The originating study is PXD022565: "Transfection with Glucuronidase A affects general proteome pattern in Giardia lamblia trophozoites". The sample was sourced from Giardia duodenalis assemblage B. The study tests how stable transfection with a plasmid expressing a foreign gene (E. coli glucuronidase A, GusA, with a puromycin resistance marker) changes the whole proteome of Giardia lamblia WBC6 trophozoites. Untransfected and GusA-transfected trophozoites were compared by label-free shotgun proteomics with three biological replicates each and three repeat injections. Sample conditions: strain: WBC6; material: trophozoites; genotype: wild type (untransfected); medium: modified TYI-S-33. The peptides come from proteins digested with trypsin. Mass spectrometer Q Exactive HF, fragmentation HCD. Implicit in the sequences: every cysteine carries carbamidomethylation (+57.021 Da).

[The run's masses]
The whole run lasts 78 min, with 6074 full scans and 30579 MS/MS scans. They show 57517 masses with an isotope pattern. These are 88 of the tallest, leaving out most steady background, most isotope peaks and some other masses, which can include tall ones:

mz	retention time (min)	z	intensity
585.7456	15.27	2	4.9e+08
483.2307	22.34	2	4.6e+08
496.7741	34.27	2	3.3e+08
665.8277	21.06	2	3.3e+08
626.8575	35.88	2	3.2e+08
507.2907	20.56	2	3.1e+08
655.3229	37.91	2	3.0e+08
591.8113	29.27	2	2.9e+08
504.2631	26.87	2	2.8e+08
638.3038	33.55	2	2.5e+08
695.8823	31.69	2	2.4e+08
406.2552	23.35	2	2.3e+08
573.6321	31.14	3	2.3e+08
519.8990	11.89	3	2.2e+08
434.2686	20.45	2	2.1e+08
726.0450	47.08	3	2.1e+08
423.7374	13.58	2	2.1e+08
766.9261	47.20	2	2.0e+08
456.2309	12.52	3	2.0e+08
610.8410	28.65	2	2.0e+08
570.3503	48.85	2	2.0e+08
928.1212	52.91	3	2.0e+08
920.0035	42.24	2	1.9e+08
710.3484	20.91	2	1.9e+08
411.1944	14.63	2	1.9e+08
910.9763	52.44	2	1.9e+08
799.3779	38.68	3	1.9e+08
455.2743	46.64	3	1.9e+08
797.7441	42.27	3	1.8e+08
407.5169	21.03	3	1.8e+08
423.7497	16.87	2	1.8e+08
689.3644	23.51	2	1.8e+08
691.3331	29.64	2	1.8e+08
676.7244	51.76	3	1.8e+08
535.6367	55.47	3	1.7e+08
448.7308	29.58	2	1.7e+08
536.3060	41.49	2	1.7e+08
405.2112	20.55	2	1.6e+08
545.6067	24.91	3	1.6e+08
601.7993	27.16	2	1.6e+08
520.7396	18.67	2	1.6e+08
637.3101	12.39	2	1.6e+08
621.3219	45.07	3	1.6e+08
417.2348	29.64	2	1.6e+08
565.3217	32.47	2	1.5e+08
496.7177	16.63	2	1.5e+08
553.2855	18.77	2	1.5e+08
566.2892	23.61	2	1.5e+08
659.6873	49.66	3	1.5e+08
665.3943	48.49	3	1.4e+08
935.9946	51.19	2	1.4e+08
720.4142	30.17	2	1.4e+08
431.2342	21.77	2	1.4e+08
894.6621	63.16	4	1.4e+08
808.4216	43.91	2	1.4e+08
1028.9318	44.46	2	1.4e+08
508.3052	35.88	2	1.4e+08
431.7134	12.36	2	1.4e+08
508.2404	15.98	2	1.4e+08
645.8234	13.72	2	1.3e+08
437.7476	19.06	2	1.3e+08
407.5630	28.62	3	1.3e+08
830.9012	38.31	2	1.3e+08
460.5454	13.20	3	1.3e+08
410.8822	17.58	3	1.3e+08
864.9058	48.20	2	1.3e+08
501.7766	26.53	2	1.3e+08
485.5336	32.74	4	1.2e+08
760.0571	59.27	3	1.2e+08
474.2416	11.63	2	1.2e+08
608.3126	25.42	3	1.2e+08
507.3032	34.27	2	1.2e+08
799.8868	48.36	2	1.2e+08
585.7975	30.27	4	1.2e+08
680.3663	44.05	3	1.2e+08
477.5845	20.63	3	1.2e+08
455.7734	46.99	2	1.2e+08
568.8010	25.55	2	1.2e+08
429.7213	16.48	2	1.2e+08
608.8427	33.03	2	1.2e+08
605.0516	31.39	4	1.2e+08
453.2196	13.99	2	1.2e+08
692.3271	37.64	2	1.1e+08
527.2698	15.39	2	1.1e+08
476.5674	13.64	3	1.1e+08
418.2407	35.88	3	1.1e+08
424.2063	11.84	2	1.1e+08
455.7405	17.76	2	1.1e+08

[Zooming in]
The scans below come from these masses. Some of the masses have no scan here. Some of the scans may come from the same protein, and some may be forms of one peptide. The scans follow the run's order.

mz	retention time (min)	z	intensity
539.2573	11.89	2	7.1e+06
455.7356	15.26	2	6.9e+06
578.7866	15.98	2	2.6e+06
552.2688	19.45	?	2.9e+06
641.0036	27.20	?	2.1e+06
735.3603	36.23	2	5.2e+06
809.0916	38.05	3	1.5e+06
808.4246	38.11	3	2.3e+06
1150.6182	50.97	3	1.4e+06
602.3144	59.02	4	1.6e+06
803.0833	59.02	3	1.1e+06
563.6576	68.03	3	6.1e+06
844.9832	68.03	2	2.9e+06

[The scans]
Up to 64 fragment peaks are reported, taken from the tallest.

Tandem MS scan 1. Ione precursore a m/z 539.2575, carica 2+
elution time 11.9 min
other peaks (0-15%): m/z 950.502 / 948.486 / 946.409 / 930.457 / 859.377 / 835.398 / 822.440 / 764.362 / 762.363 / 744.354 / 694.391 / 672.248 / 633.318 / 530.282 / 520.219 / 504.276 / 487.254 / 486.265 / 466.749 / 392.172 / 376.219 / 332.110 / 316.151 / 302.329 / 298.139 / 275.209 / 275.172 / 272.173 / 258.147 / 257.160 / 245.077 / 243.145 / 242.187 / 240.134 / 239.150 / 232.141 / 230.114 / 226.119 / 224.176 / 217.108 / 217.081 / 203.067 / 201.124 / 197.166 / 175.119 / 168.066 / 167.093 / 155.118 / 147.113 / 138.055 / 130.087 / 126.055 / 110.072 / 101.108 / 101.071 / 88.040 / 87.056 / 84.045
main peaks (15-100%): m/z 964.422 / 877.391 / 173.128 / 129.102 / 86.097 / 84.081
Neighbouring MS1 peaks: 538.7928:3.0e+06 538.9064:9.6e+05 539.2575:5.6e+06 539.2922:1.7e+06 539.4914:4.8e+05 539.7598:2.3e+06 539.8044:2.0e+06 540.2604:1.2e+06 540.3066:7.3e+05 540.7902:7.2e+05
Sequences that fit: {"ISDEEQTQK": "99%"}
Fragment assignments:
84.045,imm. E-H2O
84.081,imm. K-NH3
86.097,imm. L/I
88.040,imm. D
101.071,imm. Q
101.108,imm. K
129.102,y1-H2O+
130.087,y1-NH3+
147.113,y1+
173.128,a2+
201.124,b2+
203.067,int. SD
217.081,int. DE-CO
230.114,int. QT
245.077,int. DE
257.160,y2-H2O+
258.147,y2-NH3+
275.172,y2+
298.139,b3-H2O+
316.151,b3+
332.110,int. SDE
376.219,y3+
486.265,y4-H2O+
487.254,y4-NH3+
504.276,y4+
633.318,y5+
744.354,y6-H2O+
762.363,y6+
859.377,y7-H2O+
877.391,y7+
946.409,y8-H2O+
964.422,y8+

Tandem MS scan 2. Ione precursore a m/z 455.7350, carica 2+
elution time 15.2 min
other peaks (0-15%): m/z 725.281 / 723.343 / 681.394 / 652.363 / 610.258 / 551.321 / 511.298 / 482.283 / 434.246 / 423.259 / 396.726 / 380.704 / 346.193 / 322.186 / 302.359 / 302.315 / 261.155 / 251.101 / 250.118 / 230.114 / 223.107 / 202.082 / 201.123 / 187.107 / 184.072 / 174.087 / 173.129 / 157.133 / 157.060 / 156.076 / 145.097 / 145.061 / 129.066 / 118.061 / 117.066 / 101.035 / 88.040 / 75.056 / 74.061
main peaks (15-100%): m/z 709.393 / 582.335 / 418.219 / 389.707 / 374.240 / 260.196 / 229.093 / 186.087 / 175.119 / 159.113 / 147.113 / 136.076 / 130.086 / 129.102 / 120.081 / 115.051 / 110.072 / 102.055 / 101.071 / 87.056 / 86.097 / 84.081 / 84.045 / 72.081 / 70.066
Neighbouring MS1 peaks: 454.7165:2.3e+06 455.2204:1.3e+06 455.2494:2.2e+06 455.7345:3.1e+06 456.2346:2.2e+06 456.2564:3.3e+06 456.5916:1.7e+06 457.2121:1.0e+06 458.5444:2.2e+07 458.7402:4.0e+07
Sequences that fit: {"GGSGTQYIK": "99%"}
Fragment assignments:
74.061,imm. T
84.045,imm. Q-NH3
84.081,imm. K-NH3
86.097,imm. L/I
87.056,a2+
101.071,imm. Q
115.051,b2+
129.102,y1-H2O+
130.086,y1-NH3+
136.076,imm. Y
147.113,y1+
174.087,a3+
184.072,b3-H2O+
202.082,b3+
260.196,y2+
346.193,y6-H2O++
389.707,y7-H2O++
418.219,y8-H2O++
423.259,y3+
551.321,y4+
652.363,y5+
709.393,y6+

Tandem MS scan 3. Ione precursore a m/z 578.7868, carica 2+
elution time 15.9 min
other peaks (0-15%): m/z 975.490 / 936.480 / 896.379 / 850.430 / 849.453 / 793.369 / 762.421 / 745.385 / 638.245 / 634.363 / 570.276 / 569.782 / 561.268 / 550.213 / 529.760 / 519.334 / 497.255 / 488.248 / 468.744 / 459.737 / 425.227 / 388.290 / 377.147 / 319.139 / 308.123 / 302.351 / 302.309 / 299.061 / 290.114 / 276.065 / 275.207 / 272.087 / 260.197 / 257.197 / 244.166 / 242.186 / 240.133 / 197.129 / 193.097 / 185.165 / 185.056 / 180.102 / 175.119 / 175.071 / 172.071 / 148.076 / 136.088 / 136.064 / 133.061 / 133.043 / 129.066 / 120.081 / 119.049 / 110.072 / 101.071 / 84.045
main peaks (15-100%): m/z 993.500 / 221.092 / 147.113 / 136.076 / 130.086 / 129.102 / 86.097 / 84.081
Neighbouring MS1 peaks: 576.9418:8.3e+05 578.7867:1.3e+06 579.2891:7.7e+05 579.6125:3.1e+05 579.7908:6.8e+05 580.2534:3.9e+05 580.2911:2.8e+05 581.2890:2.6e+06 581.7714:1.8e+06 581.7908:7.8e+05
Sequences that fit: {"YGSSQDMLKK": "99%"}
Fragment assignments:
84.045,imm. Q-NH3
84.081,imm. K-NH3
86.097,imm. L/I
101.071,imm. Q
129.102,y1-H2O+
130.086,y1-NH3+
136.076,imm. Y
147.113,y1+
175.071,int. SS
193.097,a2+
221.092,b2+
242.186,int. LK
257.197,y2-H2O+
275.207,y2+
290.114,b3-H2O+
308.123,b3+
377.147,b4-H2O+
388.290,y3+
425.227,y7++
459.737,y8-H2O++
468.744,y8++
488.248,y9-H2O++
497.255,y9++
519.334,y4+
569.782,precursor-H2O++
570.276,precursor-NH3++
634.363,y5+
638.245,b6+
745.385,y6-NH3+
762.421,y6+
849.453,y7+
936.480,y8+
975.490,y9-H2O+
993.500,y9+

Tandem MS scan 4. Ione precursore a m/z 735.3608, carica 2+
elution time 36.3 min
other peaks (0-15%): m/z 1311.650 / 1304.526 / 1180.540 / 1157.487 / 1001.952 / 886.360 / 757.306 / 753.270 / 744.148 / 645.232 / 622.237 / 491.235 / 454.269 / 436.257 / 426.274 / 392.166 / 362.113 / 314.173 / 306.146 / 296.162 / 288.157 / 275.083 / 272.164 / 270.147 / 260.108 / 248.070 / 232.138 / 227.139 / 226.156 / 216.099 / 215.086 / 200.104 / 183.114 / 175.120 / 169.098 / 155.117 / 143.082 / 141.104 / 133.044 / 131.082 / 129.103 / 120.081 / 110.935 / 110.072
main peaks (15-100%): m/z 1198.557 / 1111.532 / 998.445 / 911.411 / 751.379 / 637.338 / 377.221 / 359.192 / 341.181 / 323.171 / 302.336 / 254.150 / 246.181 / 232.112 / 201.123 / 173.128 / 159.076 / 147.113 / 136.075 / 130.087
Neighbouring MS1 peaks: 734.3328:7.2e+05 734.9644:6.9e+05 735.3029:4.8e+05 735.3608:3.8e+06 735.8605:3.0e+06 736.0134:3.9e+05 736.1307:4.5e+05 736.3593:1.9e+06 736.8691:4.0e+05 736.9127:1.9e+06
Sequences that fit: {"ASISLSCNPYMVK": "99%"}
Fragment assignments:
129.103,y1-H2O+
130.087,y1-NH3+
131.082,a2+
133.044,imm. C(cam)
136.075,imm. Y
147.113,y1+
159.076,b2+
173.128,int. SI-CO
183.114,int. SI-H2O
201.123,int. SI
246.181,y2+
248.070,int. SC
254.150,b3-H2O+
270.147,int. SIS-H2O
272.164,b3+
275.083,int. CN
288.157,int. SIS
341.181,b4-H2O+
359.192,b4+
362.113,int. SCN
377.221,y3+
392.166,int. PYM
454.269,b5-H2O+
491.235,int. PYMV
637.338,y5+
751.379,y6+
911.411,y7+
998.445,y8+
1111.532,y9+
1180.540,y10-H2O+
1198.557,y10+
1311.650,y11+

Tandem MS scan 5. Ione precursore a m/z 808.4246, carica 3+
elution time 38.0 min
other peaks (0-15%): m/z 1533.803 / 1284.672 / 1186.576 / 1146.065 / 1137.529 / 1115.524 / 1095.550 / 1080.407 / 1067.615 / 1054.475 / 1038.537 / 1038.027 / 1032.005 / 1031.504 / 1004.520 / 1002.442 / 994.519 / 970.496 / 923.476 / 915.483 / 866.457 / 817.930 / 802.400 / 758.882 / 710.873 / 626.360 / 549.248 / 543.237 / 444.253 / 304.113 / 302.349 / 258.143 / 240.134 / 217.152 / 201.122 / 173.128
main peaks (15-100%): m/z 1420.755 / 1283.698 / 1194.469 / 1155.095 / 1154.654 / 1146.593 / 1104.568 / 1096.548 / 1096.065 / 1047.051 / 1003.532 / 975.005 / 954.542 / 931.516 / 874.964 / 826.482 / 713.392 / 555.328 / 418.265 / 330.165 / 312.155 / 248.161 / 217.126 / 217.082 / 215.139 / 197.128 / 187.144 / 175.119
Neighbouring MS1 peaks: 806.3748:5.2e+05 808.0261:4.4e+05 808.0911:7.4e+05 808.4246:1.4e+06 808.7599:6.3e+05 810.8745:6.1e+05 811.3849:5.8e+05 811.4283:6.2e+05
Sequences that fit: {"ITDSGSLNTLHESLQISAHGITK picked at isotope +1": "99%"}
Fragment assignments:
187.144,a2+
197.128,b2-H2O+
201.122,y4-NH3++
215.139,b2+
217.082,int. TD
240.134,int. GSL-H2O
248.161,y2+
258.143,int. GSL
304.113,int. TDS
312.155,b3-H2O+
330.165,b3+
418.265,y4+
543.237,b6-H2O+
555.328,y5+
626.360,y6+
710.873,y13++
713.392,y7+
802.400,precursor-NH3+++
817.930,y15++
826.482,y8+
866.457,y16-NH3++
874.964,y16++
931.516,y17++
954.542,y9+
994.519,y19-H2O++
1003.532,y19++
1031.504,b20++
1032.005,b20++ M+1
1038.537,y20-NH3++
1047.051,y20++
1067.615,y10+
1095.550,y21-H2O++
1096.065,y21-NH3++
1104.568,y21++
1146.065,y22-H2O++
1146.593,y22-NH3++
1154.654,y11+
1155.095,y22++
1283.698,y12+
1420.755,y13+

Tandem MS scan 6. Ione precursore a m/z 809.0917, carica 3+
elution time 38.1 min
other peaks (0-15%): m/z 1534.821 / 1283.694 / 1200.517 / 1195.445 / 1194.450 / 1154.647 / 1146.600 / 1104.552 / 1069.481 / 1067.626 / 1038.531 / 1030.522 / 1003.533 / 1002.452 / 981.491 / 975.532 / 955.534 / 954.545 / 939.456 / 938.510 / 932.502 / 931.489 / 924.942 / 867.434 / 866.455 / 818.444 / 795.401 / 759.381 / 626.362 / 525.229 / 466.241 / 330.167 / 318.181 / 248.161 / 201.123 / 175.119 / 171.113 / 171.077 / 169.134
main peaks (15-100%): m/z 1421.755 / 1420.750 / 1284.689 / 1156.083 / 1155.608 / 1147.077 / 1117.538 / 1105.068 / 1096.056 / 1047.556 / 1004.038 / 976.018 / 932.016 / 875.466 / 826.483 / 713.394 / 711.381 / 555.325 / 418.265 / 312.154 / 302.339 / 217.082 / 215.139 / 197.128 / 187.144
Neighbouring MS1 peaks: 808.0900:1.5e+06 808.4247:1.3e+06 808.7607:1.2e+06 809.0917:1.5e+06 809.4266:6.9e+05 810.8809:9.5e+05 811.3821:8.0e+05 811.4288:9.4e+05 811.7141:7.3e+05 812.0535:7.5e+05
Sequences that fit: {"ITDSGSLN[+0.9840]TLHESLQISAHGITK picked at isotope +2": "90%"}
Fragment assignments:
171.113,int. GI
187.144,a2+
197.128,b2-H2O+
201.123,y4-NH3++
215.139,b2+
217.082,int. TD
248.161,y2+
312.154,b3-H2O+
330.167,b3+
418.265,y4+
555.325,y5+
626.362,y6+
713.394,y7+
826.483,y8+
866.455,y16-H2O++
875.466,y16++
932.016,y17++
954.545,y9+
975.532,y18++
1004.038,y19++
1038.531,y20-H2O++
1047.556,y20++
1067.626,y10+
1096.056,y21-H2O++
1105.068,y21++
1147.077,y22-NH3++
1154.647,y11+
1283.694,y12+
1284.689,y12+ M+1
1420.750,y13+
1421.755,y13+ M+1

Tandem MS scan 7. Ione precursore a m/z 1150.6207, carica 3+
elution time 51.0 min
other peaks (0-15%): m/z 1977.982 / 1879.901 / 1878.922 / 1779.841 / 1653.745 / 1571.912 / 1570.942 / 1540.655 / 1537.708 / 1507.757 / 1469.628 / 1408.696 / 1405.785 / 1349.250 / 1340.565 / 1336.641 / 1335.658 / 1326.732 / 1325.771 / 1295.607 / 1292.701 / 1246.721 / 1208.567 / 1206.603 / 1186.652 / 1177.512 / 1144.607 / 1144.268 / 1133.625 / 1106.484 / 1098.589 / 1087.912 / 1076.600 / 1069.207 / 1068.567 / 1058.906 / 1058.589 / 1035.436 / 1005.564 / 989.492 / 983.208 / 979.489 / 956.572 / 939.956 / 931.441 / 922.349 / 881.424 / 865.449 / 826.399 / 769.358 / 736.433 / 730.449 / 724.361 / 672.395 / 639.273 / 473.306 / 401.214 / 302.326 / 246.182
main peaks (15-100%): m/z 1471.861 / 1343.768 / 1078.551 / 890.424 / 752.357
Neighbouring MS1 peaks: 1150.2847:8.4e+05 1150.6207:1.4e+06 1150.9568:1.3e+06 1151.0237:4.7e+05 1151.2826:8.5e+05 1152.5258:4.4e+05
Sequences that fit: {"TSSPEHILNVQESDLEVVKPLGAGAFGTVNLVK picked at isotope +1": "99%"}
Fragment assignments:
246.182,y2+
473.306,y4+
639.273,b6+
672.395,y14++
724.361,a7+
730.449,y7+
736.433,y15++
752.357,b7+
769.358,b14++
865.449,b8+
881.424,b16-H2O++
890.424,b16++
931.441,b17-NH3++
939.956,b17++
956.572,y19++
979.489,b9+
989.492,b18++
1005.564,y10+
1058.589,y11-H2O+
1076.600,y11+
1078.551,b10+
1133.625,y12+
1144.268,precursor-H2O+++
1144.607,precursor-NH3+++
1206.603,b11+
1246.721,y13+
1292.701,y25++
1325.771,y14-H2O+
1326.732,y14-NH3+
1335.658,b12+
1343.768,y14+
1349.250,y26++
1405.785,y27++
1471.861,y15+
1537.708,b14+
1570.942,y16+
1779.841,b16+
1878.922,b17+
1977.982,b18+

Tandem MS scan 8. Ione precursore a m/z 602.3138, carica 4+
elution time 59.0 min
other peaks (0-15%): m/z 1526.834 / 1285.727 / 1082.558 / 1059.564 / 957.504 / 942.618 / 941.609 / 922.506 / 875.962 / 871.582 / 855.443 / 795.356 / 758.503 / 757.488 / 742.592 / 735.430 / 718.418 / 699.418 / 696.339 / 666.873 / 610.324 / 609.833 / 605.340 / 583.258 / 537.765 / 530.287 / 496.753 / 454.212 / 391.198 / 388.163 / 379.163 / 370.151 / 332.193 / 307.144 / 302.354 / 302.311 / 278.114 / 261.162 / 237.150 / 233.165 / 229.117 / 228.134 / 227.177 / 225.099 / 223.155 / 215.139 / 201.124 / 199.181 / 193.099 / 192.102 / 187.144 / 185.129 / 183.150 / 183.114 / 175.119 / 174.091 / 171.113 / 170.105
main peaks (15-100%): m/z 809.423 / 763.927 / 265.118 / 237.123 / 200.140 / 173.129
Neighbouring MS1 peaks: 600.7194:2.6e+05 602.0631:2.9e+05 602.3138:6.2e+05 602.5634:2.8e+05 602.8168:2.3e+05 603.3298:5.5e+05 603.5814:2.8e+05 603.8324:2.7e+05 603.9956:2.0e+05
Sequences that fit: {"TYNIYSHPGSILHILLEFCK picked at isotope +1": "99%"}
Fragment assignments:
173.129,int. SI-CO
183.114,int. SI-H2O
199.181,int. IL-CO
200.140,int. NI-CO
201.124,int. SI
225.099,int. SH
227.177,int. IL
228.134,int. NI
237.123,a2+
265.118,b2+
278.114,int. YN
307.144,y2+
370.151,int. YSH-H2O
379.163,b3+
388.163,int. YSH
391.198,int. YNI
454.212,y3+
530.287,y8++
583.258,y4+
605.340,int. PGSILH
696.339,y5+
763.927,y13++
809.423,y6+
855.443,b15++
875.962,y15++
922.506,y7+
957.504,y16++
1059.564,y8+
1285.727,y10+
1526.834,y13+

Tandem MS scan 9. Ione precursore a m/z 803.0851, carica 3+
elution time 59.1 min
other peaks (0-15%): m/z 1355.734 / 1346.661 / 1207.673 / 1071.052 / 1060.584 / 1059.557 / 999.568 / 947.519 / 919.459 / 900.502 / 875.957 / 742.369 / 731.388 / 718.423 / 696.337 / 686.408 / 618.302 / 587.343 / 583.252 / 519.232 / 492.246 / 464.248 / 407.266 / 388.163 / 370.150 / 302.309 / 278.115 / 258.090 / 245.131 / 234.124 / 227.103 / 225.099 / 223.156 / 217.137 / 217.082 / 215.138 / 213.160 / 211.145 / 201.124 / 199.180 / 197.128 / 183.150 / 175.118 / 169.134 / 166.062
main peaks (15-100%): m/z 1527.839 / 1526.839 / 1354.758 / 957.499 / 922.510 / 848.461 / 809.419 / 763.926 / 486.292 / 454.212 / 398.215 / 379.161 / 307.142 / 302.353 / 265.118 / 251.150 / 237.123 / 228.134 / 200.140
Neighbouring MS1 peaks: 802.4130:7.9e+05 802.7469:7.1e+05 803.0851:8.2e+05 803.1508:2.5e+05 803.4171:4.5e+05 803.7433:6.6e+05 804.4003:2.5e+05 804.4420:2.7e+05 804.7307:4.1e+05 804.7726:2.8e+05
Sequences that fit: {"TYNIYSHPGSILHILLEFCK picked at isotope +2": "99%"}
Fragment assignments:
200.140,int. NI-CO
201.124,int. SI
223.156,int. LH-CO
225.099,int. SH
228.134,int. NI
237.123,a2+
251.150,int. LH
265.118,b2+
278.115,int. YN
307.142,y2+
370.150,int. YSH-H2O
379.161,b3+
388.163,int. YSH
454.212,y3+
464.248,a4+
492.246,b4+
583.252,y4+
696.337,y5+
742.369,b13++
763.926,y13++
809.419,y6+
875.957,y15++
922.510,y7+
957.499,y16++
1059.557,y8+
1071.052,y18++
1346.661,b12+
1354.758,y11-H2O+
1355.734,y11-NH3+
1526.839,y13+
1527.839,y13+ M+1

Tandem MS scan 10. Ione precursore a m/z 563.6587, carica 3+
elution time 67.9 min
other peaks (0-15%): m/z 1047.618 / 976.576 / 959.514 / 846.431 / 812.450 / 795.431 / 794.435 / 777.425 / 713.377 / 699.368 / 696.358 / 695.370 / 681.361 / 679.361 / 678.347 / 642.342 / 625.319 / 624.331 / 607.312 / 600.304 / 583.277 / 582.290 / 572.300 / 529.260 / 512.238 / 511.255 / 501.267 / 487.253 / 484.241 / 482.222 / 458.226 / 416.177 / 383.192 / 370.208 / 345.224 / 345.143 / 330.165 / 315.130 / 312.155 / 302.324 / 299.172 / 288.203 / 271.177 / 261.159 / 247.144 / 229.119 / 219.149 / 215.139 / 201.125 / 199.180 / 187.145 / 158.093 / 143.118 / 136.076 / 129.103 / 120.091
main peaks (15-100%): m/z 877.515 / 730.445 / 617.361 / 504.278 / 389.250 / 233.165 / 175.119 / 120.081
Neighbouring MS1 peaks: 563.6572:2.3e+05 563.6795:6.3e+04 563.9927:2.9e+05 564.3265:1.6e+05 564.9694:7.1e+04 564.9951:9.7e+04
Sequences that fit: {"LTENALAVFIIDTLR": "99%"}
Fragment assignments:
120.081,imm. F
158.093,y1-NH3+
175.119,y1+
187.145,a2+
201.125,int. ID-CO
215.139,b2+
219.149,int. VF-CO
229.119,int. ID
233.165,int. FI-CO
247.144,int. VF
261.159,int. FI
271.177,y2-NH3+
288.203,y2+
299.172,int. NAL
312.155,int. IDT-H2O
315.130,int. ENA
330.165,int. IDT
345.143,int. TEN
370.208,int. NALA
389.250,y3+
416.177,int. TENA
458.226,b4+
487.253,y4-NH3+
501.267,a5+
504.278,y4+
511.255,b5-H2O+
512.238,b5-NH3+
529.260,b5+
617.361,y5+
624.331,b6-H2O+
625.319,b6-NH3+
642.342,b6+
695.370,b7-H2O+
696.358,b7-NH3+
713.377,b7+
730.445,y6+
794.435,b8-H2O+
795.431,b8-NH3+
812.450,b8+
877.515,y7+
959.514,b9+
976.576,y8+
1047.618,y9+

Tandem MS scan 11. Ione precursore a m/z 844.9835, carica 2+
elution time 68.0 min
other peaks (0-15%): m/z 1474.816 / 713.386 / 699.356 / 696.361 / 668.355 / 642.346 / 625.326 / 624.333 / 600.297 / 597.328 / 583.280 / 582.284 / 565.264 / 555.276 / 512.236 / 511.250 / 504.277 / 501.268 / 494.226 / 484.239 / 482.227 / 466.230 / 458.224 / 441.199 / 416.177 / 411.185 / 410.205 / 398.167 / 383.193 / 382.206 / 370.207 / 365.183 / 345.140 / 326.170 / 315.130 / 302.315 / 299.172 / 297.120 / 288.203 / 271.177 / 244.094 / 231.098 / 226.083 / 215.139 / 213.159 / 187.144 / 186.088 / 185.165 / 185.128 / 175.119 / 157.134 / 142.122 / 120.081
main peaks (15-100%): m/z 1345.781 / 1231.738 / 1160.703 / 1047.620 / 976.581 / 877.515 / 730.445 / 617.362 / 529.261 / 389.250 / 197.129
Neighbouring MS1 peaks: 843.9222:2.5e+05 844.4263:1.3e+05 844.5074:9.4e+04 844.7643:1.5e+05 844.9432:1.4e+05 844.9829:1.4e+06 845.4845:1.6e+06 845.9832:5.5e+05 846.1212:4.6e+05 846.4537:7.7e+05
The same neutral mass as scan 10, at another charge and at about the same time. Recurring here: scan 10's y2+, y3+, y4+, y5+, y6+, y7+, y8+ and y9+.
Sequences that fit: {"LTENALAVFIIDTLR": "99%"}
Fragment assignments:
120.081,imm. F
157.134,int. AL-CO
175.119,y1+
185.128,int. AL
186.088,int. NA
187.144,a2+
197.129,b2-H2O+
215.139,b2+
226.083,int. EN-H2O
231.098,int. TE
244.094,int. EN
271.177,y2-NH3+
288.203,y2+
297.120,int. ENA-H2O
299.172,int. NAL
315.130,int. ENA
326.170,b3-H2O+
345.140,int. TEN
370.207,int. NALA
389.250,y3+
416.177,int. TENA
441.199,b4-NH3+
458.224,b4+
501.268,a5+
504.277,y4+
511.250,b5-H2O+
512.236,b5-NH3+
529.261,b5+
617.362,y5+
624.333,b6-H2O+
642.346,b6+
696.361,b7-NH3+
713.386,b7+
730.445,y6+
877.515,y7+
976.581,y8+
1047.620,y9+
1160.703,y10+
1231.738,y11+
1345.781,y12+
1474.816,y13+

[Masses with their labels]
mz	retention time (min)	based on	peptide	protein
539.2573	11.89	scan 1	ISDEEQTQK	mitogen-activated protein kinase kinase (A0A132NQG4)
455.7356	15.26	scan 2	GGSGTQYIK	mitogen-activated protein kinase kinase (A0A132NQG4)
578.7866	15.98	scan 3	YGSSQDMLKK	mitogen-activated protein kinase kinase (A0A132NQG4)
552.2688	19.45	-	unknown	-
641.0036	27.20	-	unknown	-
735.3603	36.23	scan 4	ASISLSCNPYMVK	mitogen-activated protein kinase kinase (A0A132NQG4)
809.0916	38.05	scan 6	ITDSGSLN[+0.9840]TLHESLQISAHGITK picked at isotope +2	mitogen-activated protein kinase kinase (A0A132NQG4)
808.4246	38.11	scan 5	ITDSGSLNTLHESLQISAHGITK picked at isotope +1	mitogen-activated protein kinase kinase (A0A132NQG4)
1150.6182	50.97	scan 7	TSSPEHILNVQESDLEVVKPLGAGAFGTVNLVK picked at isotope +1	mitogen-activated protein kinase kinase (A0A132NQG4)
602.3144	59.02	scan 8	TYNIYSHPGSILHILLEFCK picked at isotope +1	mitogen-activated protein kinase kinase (A0A132NQG4)
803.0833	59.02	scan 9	TYNIYSHPGSILHILLEFCK picked at isotope +2	mitogen-activated protein kinase kinase (A0A132NQG4)
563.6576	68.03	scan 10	LTENALAVFIIDTLR	mitogen-activated protein kinase kinase (A0A132NQG4)
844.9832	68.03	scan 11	LTENALAVFIIDTLR	mitogen-activated protein kinase kinase (A0A132NQG4)

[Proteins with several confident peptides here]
- Scans 1, 2, 3, 4, 5, 6, 7, 8, 9, 10 and 11: 8 peptides of mitogen-activated protein kinase kinase (QR46_3761, A0A132NQG4). These scans cover residues 27-91, 106-114, 122-164 and 170-184 of its 357 residues.